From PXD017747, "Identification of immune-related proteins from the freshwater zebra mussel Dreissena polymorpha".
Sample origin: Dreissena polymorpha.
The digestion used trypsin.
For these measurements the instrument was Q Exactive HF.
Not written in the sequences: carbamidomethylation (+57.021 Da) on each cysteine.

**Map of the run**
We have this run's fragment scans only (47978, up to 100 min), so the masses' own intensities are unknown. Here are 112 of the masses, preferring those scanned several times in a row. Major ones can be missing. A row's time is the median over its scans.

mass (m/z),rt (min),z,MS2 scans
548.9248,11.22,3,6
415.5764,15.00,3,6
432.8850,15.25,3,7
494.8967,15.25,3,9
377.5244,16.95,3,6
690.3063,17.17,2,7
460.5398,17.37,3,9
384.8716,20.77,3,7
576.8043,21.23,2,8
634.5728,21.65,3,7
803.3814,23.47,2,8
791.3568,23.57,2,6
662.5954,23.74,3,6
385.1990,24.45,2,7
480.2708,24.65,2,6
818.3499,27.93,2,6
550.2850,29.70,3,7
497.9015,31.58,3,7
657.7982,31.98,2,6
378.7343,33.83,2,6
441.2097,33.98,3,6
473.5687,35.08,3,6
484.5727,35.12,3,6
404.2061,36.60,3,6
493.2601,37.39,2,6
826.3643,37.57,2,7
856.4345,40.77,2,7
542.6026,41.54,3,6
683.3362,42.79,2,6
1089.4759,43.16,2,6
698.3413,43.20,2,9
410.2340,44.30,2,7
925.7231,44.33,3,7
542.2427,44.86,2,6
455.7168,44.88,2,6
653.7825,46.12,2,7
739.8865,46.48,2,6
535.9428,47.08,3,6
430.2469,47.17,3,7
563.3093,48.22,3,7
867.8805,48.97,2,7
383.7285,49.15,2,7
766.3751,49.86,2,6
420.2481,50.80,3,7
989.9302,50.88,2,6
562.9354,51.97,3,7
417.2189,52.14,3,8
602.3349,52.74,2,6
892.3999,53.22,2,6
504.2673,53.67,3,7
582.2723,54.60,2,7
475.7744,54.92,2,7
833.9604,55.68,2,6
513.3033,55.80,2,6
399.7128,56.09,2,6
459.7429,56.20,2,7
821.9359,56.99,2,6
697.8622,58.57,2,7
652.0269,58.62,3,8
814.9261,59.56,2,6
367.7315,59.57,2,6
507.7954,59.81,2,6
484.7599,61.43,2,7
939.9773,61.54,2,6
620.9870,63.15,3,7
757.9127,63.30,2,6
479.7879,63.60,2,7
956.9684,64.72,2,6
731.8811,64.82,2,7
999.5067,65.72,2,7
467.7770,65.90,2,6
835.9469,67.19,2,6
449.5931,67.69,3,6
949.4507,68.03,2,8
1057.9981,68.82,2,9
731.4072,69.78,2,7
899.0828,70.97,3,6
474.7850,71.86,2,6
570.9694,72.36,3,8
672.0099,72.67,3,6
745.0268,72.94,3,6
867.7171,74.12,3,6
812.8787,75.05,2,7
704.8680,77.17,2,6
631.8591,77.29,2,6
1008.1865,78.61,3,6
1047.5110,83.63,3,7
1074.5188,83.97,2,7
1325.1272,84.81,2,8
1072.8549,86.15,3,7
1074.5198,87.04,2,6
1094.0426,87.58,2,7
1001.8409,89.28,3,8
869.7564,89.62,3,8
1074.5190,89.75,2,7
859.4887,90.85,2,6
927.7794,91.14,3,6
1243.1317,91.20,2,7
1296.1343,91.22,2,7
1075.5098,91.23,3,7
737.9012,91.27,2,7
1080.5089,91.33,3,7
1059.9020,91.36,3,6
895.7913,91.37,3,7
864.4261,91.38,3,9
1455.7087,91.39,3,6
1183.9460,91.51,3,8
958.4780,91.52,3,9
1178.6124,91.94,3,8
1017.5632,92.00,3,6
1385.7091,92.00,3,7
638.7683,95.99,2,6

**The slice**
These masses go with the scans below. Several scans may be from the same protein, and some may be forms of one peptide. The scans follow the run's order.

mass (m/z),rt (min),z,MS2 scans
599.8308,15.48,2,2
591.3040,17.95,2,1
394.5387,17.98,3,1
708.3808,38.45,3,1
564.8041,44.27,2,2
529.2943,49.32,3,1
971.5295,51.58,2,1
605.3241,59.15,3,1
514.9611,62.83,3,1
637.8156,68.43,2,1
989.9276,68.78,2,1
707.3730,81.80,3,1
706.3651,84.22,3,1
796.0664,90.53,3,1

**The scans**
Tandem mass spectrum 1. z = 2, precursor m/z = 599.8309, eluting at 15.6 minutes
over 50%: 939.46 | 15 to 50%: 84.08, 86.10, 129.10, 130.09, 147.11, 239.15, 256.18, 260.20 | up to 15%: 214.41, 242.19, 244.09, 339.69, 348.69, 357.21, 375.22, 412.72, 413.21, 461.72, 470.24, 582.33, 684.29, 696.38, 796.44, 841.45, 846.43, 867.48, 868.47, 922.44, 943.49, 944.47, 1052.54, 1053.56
Best candidate: VRPAGTNQDIK
Match confidence: 99%
From: Fibrinogen C-terminal domain-containing protein (DPMN_186126, A0A9D4DLQ6)
Fragment ions: b(9) = 939.46, b(2)-NH3 = 239.15, y(1) = 147.11, y(2) = 260.20, y(1)-H2O = 129.10, imm. L/I = 86.10, y(1)-NH3 = 130.09, imm. K-NH3 = 84.08, b(2) = 256.18, b(7) = 696.38, y(9) = 943.49, b(6) = 582.33, b(9)-NH3++ = 461.72, b(9)++ = 470.24, b(10) = 1052.54, y(3)-H2O = 357.21, b(8)++ = 412.72, b(9)-NH3 = 922.44, b(7)++ = 348.69, y(3) = 375.22, y(2)-H2O = 242.19, y(8) = 846.43, b(7)-H2O++ = 339.69, int(QD) = 244.09

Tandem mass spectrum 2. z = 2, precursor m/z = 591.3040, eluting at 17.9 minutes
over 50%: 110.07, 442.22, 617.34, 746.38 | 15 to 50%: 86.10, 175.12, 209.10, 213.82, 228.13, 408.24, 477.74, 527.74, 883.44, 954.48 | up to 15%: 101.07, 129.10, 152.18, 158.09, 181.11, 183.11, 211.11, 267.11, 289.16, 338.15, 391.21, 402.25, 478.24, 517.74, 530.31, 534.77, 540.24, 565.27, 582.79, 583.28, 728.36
Best candidate: LNAHESQLNR
Match confidence: 99%
From: Fibrinogen C-terminal domain-containing protein (DPMN_186126, A0A9D4DLQ6)
Fragment ions: y(6) = 746.38, y(5) = 617.34, imm. H = 110.07, y(7)++ = 442.22, b(2) = 228.13, y(7) = 883.44, imm. L/I = 86.10, y(8) = 954.48, int(AH) = 209.10, y(1) = 175.12, y(8)++ = 477.74, y(9)++ = 534.77, y(3) = 402.25, int(HE) = 267.11, prec-NH3++ = 582.79, int(AH-CO) = 181.11, y(6)-H2O = 728.36, b(2)-NH3 = 211.11, y(4) = 530.31, y(2) = 289.16, y(1)-NH3 = 158.09, b(5) = 565.27, int(AHE) = 338.15, imm. Q = 101.07

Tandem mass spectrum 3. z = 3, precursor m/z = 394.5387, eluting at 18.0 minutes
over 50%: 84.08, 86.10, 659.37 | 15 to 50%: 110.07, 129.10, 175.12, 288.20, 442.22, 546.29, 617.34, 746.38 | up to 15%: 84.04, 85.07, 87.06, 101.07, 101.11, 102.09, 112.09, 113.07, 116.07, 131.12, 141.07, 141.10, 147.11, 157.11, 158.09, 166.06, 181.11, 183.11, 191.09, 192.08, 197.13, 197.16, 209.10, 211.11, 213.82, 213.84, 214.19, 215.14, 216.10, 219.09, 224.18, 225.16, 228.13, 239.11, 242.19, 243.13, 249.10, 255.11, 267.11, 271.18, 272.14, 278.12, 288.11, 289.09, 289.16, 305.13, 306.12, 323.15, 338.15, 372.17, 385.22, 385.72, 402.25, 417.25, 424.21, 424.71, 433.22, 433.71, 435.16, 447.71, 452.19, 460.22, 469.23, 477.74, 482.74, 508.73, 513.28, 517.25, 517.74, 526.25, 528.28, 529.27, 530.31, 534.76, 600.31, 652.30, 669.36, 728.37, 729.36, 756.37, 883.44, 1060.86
The same neutral mass as scan 2, at another charge and at about the same time. The peaks in common include scan 2's y(3), y(4), y(5), y(6), y(7), y(7)++, y(8)++ and y(9)++.
Best candidate: LNAHESQLNR
Match confidence: 99%
From: Fibrinogen C-terminal domain-containing protein (DPMN_186126, A0A9D4DLQ6)
Fragment ions: imm. L/I = 86.10, imm. H = 110.07, y(6) = 746.38, y(1) = 175.12, y(5) = 617.34, y(7)++ = 442.22, int(AH) = 209.10, y(1)-NH3 = 158.09, y(2) = 289.16, y(3) = 402.25, y(6)-NH3 = 729.36, int(HE) = 267.11, int(NAH) = 323.15, imm. E-H2O = 84.04, y(6)-H2O = 728.37, y(2)-NH3 = 272.14, y(4)-NH3 = 513.28, y(7) = 883.44, y(4) = 530.31, imm. R-NH3 = 112.09, int(AH-CO) = 181.11, a(3) = 271.18, y(5)-NH3 = 600.31, y(7)-NH3++ = 433.71, b(2) = 228.13, y(9)-NH3++ = 526.25, y(8)++ = 477.74, y(9)++ = 534.76, int(HE-CO) = 239.11, imm. Q = 101.07, int(NAHE) = 452.19, int(SQ) = 216.10, int(AHE) = 338.15, y(7)-H2O++ = 433.22, int(HE-H2O) = 249.10, y(3)-NH3 = 385.22, b(2)-NH3 = 211.11, b(6) = 652.30, y(8)-NH3++ = 469.23, y(1)-H2O = 157.11, imm. N = 87.06

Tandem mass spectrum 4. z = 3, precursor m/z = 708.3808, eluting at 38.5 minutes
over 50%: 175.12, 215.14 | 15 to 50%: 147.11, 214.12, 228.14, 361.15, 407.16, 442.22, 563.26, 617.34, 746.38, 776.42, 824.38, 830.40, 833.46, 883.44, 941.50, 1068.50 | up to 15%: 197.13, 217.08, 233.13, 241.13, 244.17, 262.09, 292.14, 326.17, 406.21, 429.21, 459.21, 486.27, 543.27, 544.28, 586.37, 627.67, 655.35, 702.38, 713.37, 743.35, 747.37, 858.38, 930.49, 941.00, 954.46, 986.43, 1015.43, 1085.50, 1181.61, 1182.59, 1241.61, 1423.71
Against scan 3, the neutral mass is about 941.53 Da heavier. Shared peaks include that scan's y(1), y(5), y(6), y(7) and y(7)++.
Best candidate: EITDLKNKLNAHESQLNR
Match confidence: 99%
From: Fibrinogen C-terminal domain-containing protein (DPMN_186126, A0A9D4DLQ6)
Fragment ions: a(2) = 215.14, y(1) = 175.12, y(6) = 746.38, y(5) = 617.34, y(7) = 883.44, y(9) = 1068.50, y(13)++ = 776.42, int(LN) = 228.14, y(7)++ = 442.22, y(10) = 1181.61, y(16)+++ = 627.67, int(TD) = 217.08, y(16)++ = 941.00, y(8) = 954.46, b(3)-H2O = 326.17, y(11)++ = 655.35, b(4) = 459.21, prec-H2O+++ = 702.38

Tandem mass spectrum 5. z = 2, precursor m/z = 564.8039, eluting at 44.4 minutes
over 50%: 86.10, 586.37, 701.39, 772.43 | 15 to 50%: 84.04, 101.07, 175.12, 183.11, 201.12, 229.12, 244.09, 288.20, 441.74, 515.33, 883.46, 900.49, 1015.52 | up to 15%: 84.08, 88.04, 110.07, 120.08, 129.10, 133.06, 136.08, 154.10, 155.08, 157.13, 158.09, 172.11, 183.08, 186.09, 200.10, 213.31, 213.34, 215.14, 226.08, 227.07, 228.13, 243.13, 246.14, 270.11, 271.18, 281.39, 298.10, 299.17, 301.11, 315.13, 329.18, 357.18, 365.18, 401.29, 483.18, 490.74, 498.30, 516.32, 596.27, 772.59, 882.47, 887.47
Best candidate: LDQADANIIR
Match confidence: 75%
Other possibilities: IDQADANIIR - 25%
From: Fibrinogen C-terminal domain-containing protein (DPMN_186126, A0A9D4DLQ6)
Fragment ions under the best match: imm. L/I = 86.10, y(7) = 772.43, y(6) = 701.39, y(5) = 586.37, imm. Q = 101.07, y(8)-H2O++ = 441.74, y(1) = 175.12, y(8) = 900.49, a(2) = 201.12, b(2) = 229.12, imm. Q-NH3 = 84.04, y(8)-NH3 = 883.46, y(9) = 1015.52, y(2) = 288.20, y(4) = 515.33, int(DQ) = 244.09, b(3) = 357.18, y(3) = 401.29, imm. D = 88.04, y(2)-NH3 = 271.18, int(NI) = 228.13, int(QA) = 200.10, int(DQA) = 315.13, int(ANI) = 299.17, int(DAN) = 301.11, b(6)-H2O = 596.27, int(QA-CO) = 172.11, a(3) = 329.18, int(AN) = 186.09, y(8)-H2O = 882.47, y(4)-NH3 = 498.30, y(1)-NH3 = 158.09

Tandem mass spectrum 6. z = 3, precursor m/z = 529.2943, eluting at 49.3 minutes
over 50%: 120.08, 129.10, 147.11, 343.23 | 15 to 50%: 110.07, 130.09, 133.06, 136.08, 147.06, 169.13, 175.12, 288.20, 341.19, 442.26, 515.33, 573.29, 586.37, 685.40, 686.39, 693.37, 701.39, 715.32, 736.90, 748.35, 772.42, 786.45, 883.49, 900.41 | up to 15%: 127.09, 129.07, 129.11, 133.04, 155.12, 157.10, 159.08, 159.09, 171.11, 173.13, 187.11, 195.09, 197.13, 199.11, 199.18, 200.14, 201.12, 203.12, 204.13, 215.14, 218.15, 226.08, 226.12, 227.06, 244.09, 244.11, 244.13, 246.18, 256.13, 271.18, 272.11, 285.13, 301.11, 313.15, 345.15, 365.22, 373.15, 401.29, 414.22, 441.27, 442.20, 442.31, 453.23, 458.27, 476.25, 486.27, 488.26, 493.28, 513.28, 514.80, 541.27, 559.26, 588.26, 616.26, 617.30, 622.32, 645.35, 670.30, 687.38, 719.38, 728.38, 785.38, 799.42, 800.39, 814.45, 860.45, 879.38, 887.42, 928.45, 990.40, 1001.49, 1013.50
Best candidate: LSTRLDQADANIIR
Match confidence: 99%
From: Fibrinogen C-terminal domain-containing protein (DPMN_186126, A0A9D4DLQ6)
Fragment ions: y(5) = 586.37, y(6) = 701.39, y(13)++ = 736.90, y(1) = 175.12, a(7) = 786.45, b(6) = 686.39, y(4) = 515.33, y(2) = 288.20, y(12)++ = 693.37, b(7) = 814.45, a(2) = 173.13, b(2) = 201.12, y(3) = 401.29, y(13)-NH3++ = 728.38, y(2)-NH3 = 271.18, int(TRLD) = 486.27, int(DAN) = 301.11, imm. R = 129.11, b(4) = 458.27, int(RLDQ) = 513.28

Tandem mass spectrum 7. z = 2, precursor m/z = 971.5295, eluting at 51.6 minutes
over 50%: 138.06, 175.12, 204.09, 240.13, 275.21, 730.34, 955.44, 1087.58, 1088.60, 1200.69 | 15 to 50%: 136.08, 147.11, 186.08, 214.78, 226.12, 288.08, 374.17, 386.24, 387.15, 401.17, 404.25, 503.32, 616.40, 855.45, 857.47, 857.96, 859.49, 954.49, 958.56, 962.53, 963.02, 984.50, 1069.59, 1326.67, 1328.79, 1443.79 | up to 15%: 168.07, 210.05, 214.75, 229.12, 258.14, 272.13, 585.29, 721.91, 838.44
Best candidate: LDGDVNKLEVNELVEKK
Match confidence: 99%
From: Fibrinogen C-terminal domain-containing protein (DPMN_186126, A0A9D4DLQ6)
Fragment ions: y(10) = 1200.69, y(9) = 1087.58, y(2) = 275.21, y(3)-H2O = 386.24, y(3) = 404.25, y(15)++ = 857.47, y(11) = 1328.79, y(7) = 859.49, y(4) = 503.32, y(8) = 958.56, b(8) = 855.45, int(DGD) = 288.08, prec-NH3++ = 963.02, b(9) = 984.50, y(1) = 147.11, int(DGDV) = 387.15, b(4) = 401.17, y(5) = 616.40, y(9)-H2O = 1069.59, b(12) = 1326.67, prec-H2O++ = 962.53, b(2) = 229.12, b(8)-NH3 = 838.44, a(3) = 258.14, y(12)++ = 721.91

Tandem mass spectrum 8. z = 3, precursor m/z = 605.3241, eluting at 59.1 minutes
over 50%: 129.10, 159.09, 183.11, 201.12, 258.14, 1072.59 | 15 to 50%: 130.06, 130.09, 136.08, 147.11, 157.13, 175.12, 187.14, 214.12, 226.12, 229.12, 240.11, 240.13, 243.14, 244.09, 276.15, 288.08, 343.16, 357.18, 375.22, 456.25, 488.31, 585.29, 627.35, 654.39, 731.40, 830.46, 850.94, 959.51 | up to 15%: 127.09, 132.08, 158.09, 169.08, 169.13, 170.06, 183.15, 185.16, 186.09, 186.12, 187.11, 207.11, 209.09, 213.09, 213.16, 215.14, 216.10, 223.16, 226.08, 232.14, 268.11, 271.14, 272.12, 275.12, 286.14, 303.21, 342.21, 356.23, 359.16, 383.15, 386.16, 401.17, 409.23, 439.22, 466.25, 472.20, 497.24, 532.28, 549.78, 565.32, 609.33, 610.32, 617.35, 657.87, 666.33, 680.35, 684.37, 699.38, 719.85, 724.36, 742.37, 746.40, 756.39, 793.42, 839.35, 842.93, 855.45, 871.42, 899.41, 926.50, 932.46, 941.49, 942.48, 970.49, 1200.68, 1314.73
Relative to scan 7, the neutral mass is about 128.09 Da lighter. Recurring here: that scan's b(2), b(4), b(8) and y(1). Moved by the same mass: that scan's y(3) to 276.15 (y(2) here), y(4) to 375.22 (y(3) here), y(5) to 488.31 (y(4) here), y(7) to 731.40 (y(6) here), y(8) to 830.46 (y(7) here).
Best candidate: LDGDVNKLEVNELVEK
Match confidence: 99%
From: Fibrinogen C-terminal domain-containing protein (DPMN_186126, A0A9D4DLQ6)
Fragment ions: y(1)-H2O = 129.10, a(2) = 201.12, a(3) = 258.14, y(9) = 1072.59, b(2) = 229.12, y(1) = 147.11, y(8) = 959.51, int(DGD) = 288.08, y(2) = 276.15, y(3) = 375.22, y(7) = 830.46, y(6) = 731.40, y(1)-NH3 = 130.09, int(NEL) = 357.18, int(EVN) = 343.16, y(15)++ = 850.94, int(LEVN) = 456.25, y(4) = 488.31, y(14)++ = 793.42, b(7)-H2O = 724.36, int(GDV) = 272.12, b(3) = 286.14, b(7) = 742.37, y(10) = 1200.68, y(5) = 617.35, y(11) = 1314.73, b(8) = 855.45, y(11)++ = 657.87, y(8)-NH3 = 942.48, b(4)-H2O = 383.15, b(4) = 401.17, y(8)-H2O = 941.49, int(NKL) = 356.23

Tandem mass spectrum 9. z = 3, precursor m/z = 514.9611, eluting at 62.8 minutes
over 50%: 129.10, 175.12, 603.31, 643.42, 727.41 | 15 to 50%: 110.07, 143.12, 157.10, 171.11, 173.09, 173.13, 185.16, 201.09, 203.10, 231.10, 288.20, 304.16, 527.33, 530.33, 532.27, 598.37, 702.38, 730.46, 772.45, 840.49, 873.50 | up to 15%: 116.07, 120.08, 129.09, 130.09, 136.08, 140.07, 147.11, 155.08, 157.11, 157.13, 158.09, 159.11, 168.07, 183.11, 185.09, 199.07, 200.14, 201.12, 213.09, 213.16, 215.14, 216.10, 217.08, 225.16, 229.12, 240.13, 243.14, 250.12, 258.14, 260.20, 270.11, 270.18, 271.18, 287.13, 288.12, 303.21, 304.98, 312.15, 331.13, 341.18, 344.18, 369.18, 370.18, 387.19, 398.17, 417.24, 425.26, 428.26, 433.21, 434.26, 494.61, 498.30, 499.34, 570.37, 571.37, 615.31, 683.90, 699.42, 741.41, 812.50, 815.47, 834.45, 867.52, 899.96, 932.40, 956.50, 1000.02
Best candidate: RLSAVAELVAVEER as its M+1 isotope
Match confidence: 99%
From: Fibrinogen C-terminal domain-containing protein (DPMN_177875, A0A9D4IJD2)
Fragment ions: b(7) = 727.41, y(1) = 175.12, y(5) = 603.31, b(8) = 840.49, y(6) = 702.38, b(6) = 598.37, y(4) = 532.27, b(5) = 527.33, y(2) = 304.16, a(7) = 699.42, y(3) = 433.21, int(SAV-H2O) = 240.13, y(1)-NH3 = 158.09, a(8) = 812.50, int(VAV) = 270.18, y(7) = 815.47, int(SAV) = 258.14, y(2)-NH3 = 287.13, a(5) = 499.34, a(6) = 570.37, y(1)-H2O = 157.11

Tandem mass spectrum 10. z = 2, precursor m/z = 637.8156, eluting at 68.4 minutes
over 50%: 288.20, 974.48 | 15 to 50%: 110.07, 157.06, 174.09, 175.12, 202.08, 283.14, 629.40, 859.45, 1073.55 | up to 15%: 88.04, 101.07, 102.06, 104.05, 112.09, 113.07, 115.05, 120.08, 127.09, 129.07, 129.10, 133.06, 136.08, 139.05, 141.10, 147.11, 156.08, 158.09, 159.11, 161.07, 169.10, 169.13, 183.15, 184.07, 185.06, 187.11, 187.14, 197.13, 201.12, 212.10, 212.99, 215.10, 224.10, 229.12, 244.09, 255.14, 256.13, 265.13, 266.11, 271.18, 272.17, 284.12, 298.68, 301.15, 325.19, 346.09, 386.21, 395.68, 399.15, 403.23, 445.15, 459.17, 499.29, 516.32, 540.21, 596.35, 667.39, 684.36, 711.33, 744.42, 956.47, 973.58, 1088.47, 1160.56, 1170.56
Best candidate: NSVDDDILDIR
Match confidence: 99%
From: Fibrinogen C-terminal domain-containing protein (DPMN_186126, A0A9D4DLQ6)
Fragment ions: y(2) = 288.20, y(8) = 974.48, a(2) = 174.09, b(2) = 202.08, y(7) = 859.45, y(1) = 175.12, y(9) = 1073.55, y(5) = 629.40, b(3)-H2O = 283.14, int(SV-CO) = 159.11, y(6) = 744.42, b(3) = 301.15, y(4) = 516.32, b(2)-H2O = 184.07, y(3) = 403.23, int(SV) = 187.11, imm. D = 88.04, b(3)-NH3 = 284.12, int(DDD) = 346.09, y(2)-NH3 = 271.18, b(2)-NH3 = 185.06, int(DI-CO) = 201.12, int(VD) = 215.10, int(DDDI) = 459.17, y(1)-NH3 = 158.09, int(SV-H2O) = 169.10, y(8)-H2O = 956.47, b(4)-NH3 = 399.15, int(VDDD) = 445.15, imm. R-NH3 = 112.09, int(DI) = 229.12

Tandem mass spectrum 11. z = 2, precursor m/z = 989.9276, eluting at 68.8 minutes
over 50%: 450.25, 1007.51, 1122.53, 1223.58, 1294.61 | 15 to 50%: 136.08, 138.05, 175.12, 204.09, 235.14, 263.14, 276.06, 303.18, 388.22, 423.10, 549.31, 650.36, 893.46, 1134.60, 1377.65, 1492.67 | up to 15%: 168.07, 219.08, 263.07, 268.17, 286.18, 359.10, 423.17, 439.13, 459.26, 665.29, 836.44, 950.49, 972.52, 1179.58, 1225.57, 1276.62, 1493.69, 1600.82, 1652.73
Best candidate: VYCDM(+15.99)ATDGGGWTVFQR
Match confidence: 99%
From: Fibrinogen C-terminal domain-containing protein (DPMN_186126, A0A9D4DLQ6)
Fragment ions: y(9) = 1007.51, y(3) = 450.25, y(11) = 1223.58, y(10) = 1122.53, y(12) = 1294.61, imm. Y = 136.08, a(2) = 235.14, y(1) = 175.12, int(CDM(+15.99)) = 423.10, y(5) = 650.36, y(4) = 549.31, b(2) = 263.14, y(7) = 893.46, int(CD) = 276.06, y(2) = 303.18, y(13)-CH4SO = 1377.65, y(8) = 950.49, y(6) = 836.44, int(YCD) = 439.13, b(3) = 423.17, int(M(+15.99)A) = 219.08, int(DM(+15.99)) = 263.07

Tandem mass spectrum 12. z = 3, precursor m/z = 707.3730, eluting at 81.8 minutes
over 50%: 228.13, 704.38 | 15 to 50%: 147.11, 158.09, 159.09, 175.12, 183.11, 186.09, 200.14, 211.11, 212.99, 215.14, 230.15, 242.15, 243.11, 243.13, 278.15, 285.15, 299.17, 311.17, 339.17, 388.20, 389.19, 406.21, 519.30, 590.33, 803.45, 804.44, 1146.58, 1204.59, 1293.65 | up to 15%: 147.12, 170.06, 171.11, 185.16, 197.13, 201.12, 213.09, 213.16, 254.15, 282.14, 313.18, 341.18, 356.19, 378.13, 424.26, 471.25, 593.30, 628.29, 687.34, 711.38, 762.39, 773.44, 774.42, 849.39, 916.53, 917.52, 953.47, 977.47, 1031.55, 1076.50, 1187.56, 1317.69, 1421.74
Best candidate: LNAGIETKFDDIVNALQMK
Match confidence: 99%
From: Fibrinogen C-terminal domain-containing protein (DPMN_186126, A0A9D4DLQ6)
Fragment ions: b(2) = 228.13, y(6) = 704.38, y(7) = 803.45, y(11) = 1293.65, b(2)-NH3 = 211.11, y(2) = 278.15, y(3) = 406.21, y(1) = 147.11, y(4) = 519.30, b(4)-NH3 = 339.17, b(3) = 299.17, int(NA) = 186.09, y(3)-NH3 = 389.19, y(5) = 590.33, y(10) = 1146.58, y(3)-H2O = 388.20, int(TK) = 230.15, int(IE) = 243.13, b(11) = 1204.59, a(2) = 200.14, int(IE-CO) = 215.14, int(LQ) = 242.15, int(NA-CO) = 158.09, int(VNA) = 285.15, int(NAG) = 243.11, y(12)++ = 711.38, y(8) = 916.53, int(GI) = 171.11, int(IV-CO) = 185.16, b(4) = 356.19, y(9) = 1031.55, b(11)-NH3 = 1187.56, b(12) = 1317.69, y(12) = 1421.74, y(6)-NH3 = 687.34, b(3)-NH3 = 282.14, int(ALQ) = 313.18, int(IV) = 213.16, int(FDD) = 378.13

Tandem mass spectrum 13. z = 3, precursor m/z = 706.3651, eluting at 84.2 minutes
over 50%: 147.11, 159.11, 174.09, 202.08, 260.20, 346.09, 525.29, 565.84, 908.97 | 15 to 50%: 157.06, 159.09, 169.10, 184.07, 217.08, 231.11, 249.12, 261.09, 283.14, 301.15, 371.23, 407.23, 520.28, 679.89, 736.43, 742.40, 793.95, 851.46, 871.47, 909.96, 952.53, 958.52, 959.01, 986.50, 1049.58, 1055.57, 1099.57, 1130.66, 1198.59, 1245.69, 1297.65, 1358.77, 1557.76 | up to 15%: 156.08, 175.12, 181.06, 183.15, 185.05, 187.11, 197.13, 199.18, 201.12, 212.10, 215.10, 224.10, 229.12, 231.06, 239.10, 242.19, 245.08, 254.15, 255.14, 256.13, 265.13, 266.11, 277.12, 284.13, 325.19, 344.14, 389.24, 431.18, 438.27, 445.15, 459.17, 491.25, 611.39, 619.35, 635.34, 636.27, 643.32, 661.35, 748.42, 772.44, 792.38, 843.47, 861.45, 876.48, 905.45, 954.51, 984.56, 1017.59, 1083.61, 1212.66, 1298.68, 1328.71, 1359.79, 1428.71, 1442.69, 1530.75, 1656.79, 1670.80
Against scan 10, the neutral mass is about 842.46 Da heavier. Recurring here: that scan's b(2) and b(3). Moved by the same mass: that scan's y(1) to 1017.59 (y(8) here), y(2) to 1130.66 (y(9) here), y(3) to 1245.69 (y(10) here), y(4) to 1358.77 (y(11) here).
Best candidate: NSVDDDILDIRLEVMELK
Match confidence: 99%
From: Fibrinogen C-terminal domain-containing protein (DPMN_186126, A0A9D4DLQ6)
Fragment ions: y(2) = 260.20, a(2) = 174.09, y(1) = 147.11, b(2) = 202.08, y(15)++ = 908.97, int(DDD) = 346.09, int(SV-CO) = 159.11, y(9)++ = 565.84, y(16)++ = 958.52, b(3) = 301.15, y(9) = 1130.66, b(3)-H2O = 283.14, y(3)-H2O = 371.23, y(11)++ = 679.89, b(2)-H2O = 184.07, y(14)++ = 851.46, y(10) = 1245.69, y(4) = 520.28, int(SV-H2O) = 169.10, y(12)++ = 736.43, y(13)++ = 793.95, int(ME) = 261.09, int(VM) = 231.11, y(11) = 1358.77, int(DDDI) = 459.17, int(SV) = 187.11, y(2)-H2O = 242.19, int(DI-CO) = 201.12, b(3)-NH3 = 284.13, int(DD) = 231.06, int(DI) = 229.12, int(VDDD) = 445.15, y(8) = 1017.59, b(2)-NH3 = 185.05, y(3) = 389.24, y(7)-H2O = 843.47, y(5) = 619.35, int(VD) = 215.10, int(DDI) = 344.14

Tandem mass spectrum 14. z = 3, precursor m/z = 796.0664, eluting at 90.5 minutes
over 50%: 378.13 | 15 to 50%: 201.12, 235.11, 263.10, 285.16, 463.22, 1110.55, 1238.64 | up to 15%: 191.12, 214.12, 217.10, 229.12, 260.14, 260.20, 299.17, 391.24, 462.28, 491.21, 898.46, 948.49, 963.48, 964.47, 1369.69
Best candidate: FDDIVNALQMKFEETAAAMIK as its M+1 isotope
Match confidence: 98%
From: Fibrinogen C-terminal domain-containing protein (DPMN_186126, A0A9D4DLQ6)
Fragment ions: b(3) = 378.13, y(10) = 1110.55, a(2) = 235.11, b(2) = 263.10, a(4) = 463.22, int(DI-CO) = 201.12, y(11) = 1238.64, int(VNA) = 285.16, y(2) = 260.20, y(12) = 1369.69, y(4) = 462.28, y(16)++ = 898.46, y(9) = 963.48, int(DI) = 229.12, int(VN) = 214.12, y(3) = 391.24, int(NAL) = 299.17, b(4) = 491.21, int(MK) = 260.14

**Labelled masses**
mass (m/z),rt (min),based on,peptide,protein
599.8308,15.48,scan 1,VRPAGTNQDIK,Fibrinogen C-terminal domain-containing protein (A0A9D4DLQ6)
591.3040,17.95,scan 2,LNAHESQLNR,Fibrinogen C-terminal domain-containing protein (A0A9D4DLQ6)
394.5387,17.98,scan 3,LNAHESQLNR,Fibrinogen C-terminal domain-containing protein (A0A9D4DLQ6)
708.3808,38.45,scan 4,EITDLKNKLNAHESQLNR,Fibrinogen C-terminal domain-containing protein (A0A9D4DLQ6)
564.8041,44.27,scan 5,LDQADANIIR (I or L uncertain),Fibrinogen C-terminal domain-containing protein (A0A9D4DLQ6)
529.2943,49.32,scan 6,LSTRLDQADANIIR,Fibrinogen C-terminal domain-containing protein (A0A9D4DLQ6)
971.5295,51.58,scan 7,LDGDVNKLEVNELVEKK,Fibrinogen C-terminal domain-containing protein (A0A9D4DLQ6)
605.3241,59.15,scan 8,LDGDVNKLEVNELVEK,Fibrinogen C-terminal domain-containing protein (A0A9D4DLQ6)
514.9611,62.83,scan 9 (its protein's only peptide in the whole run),RLSAVAELVAVEER as its M+1 isotope,Fibrinogen C-terminal domain-containing protein (A0A9D4IJD2) (rests on one peptide)
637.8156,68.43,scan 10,NSVDDDILDIR,Fibrinogen C-terminal domain-containing protein (A0A9D4DLQ6)
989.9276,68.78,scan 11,VYCDM(+15.99)ATDGGGWTVFQR,Fibrinogen C-terminal domain-containing protein (A0A9D4DLQ6)
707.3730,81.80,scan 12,LNAGIETKFDDIVNALQMK,Fibrinogen C-terminal domain-containing protein (A0A9D4DLQ6)
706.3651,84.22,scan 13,NSVDDDILDIRLEVMELK,Fibrinogen C-terminal domain-containing protein (A0A9D4DLQ6)
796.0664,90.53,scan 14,FDDIVNALQMKFEETAAAMIK as its M+1 isotope,Fibrinogen C-terminal domain-containing protein (A0A9D4DLQ6)

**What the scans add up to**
- Scans 1, 2, 3, 4, 5, 6, 7, 8, 10, 11, 12, 13 and 14: 12 peptides of Fibrinogen C-terminal domain-containing protein (DPMN_186126, A0A9D4DLQ6). These scans cover residues 40-57, 87-104, 141-169, 200-230 and 464-491 of its 658 residues.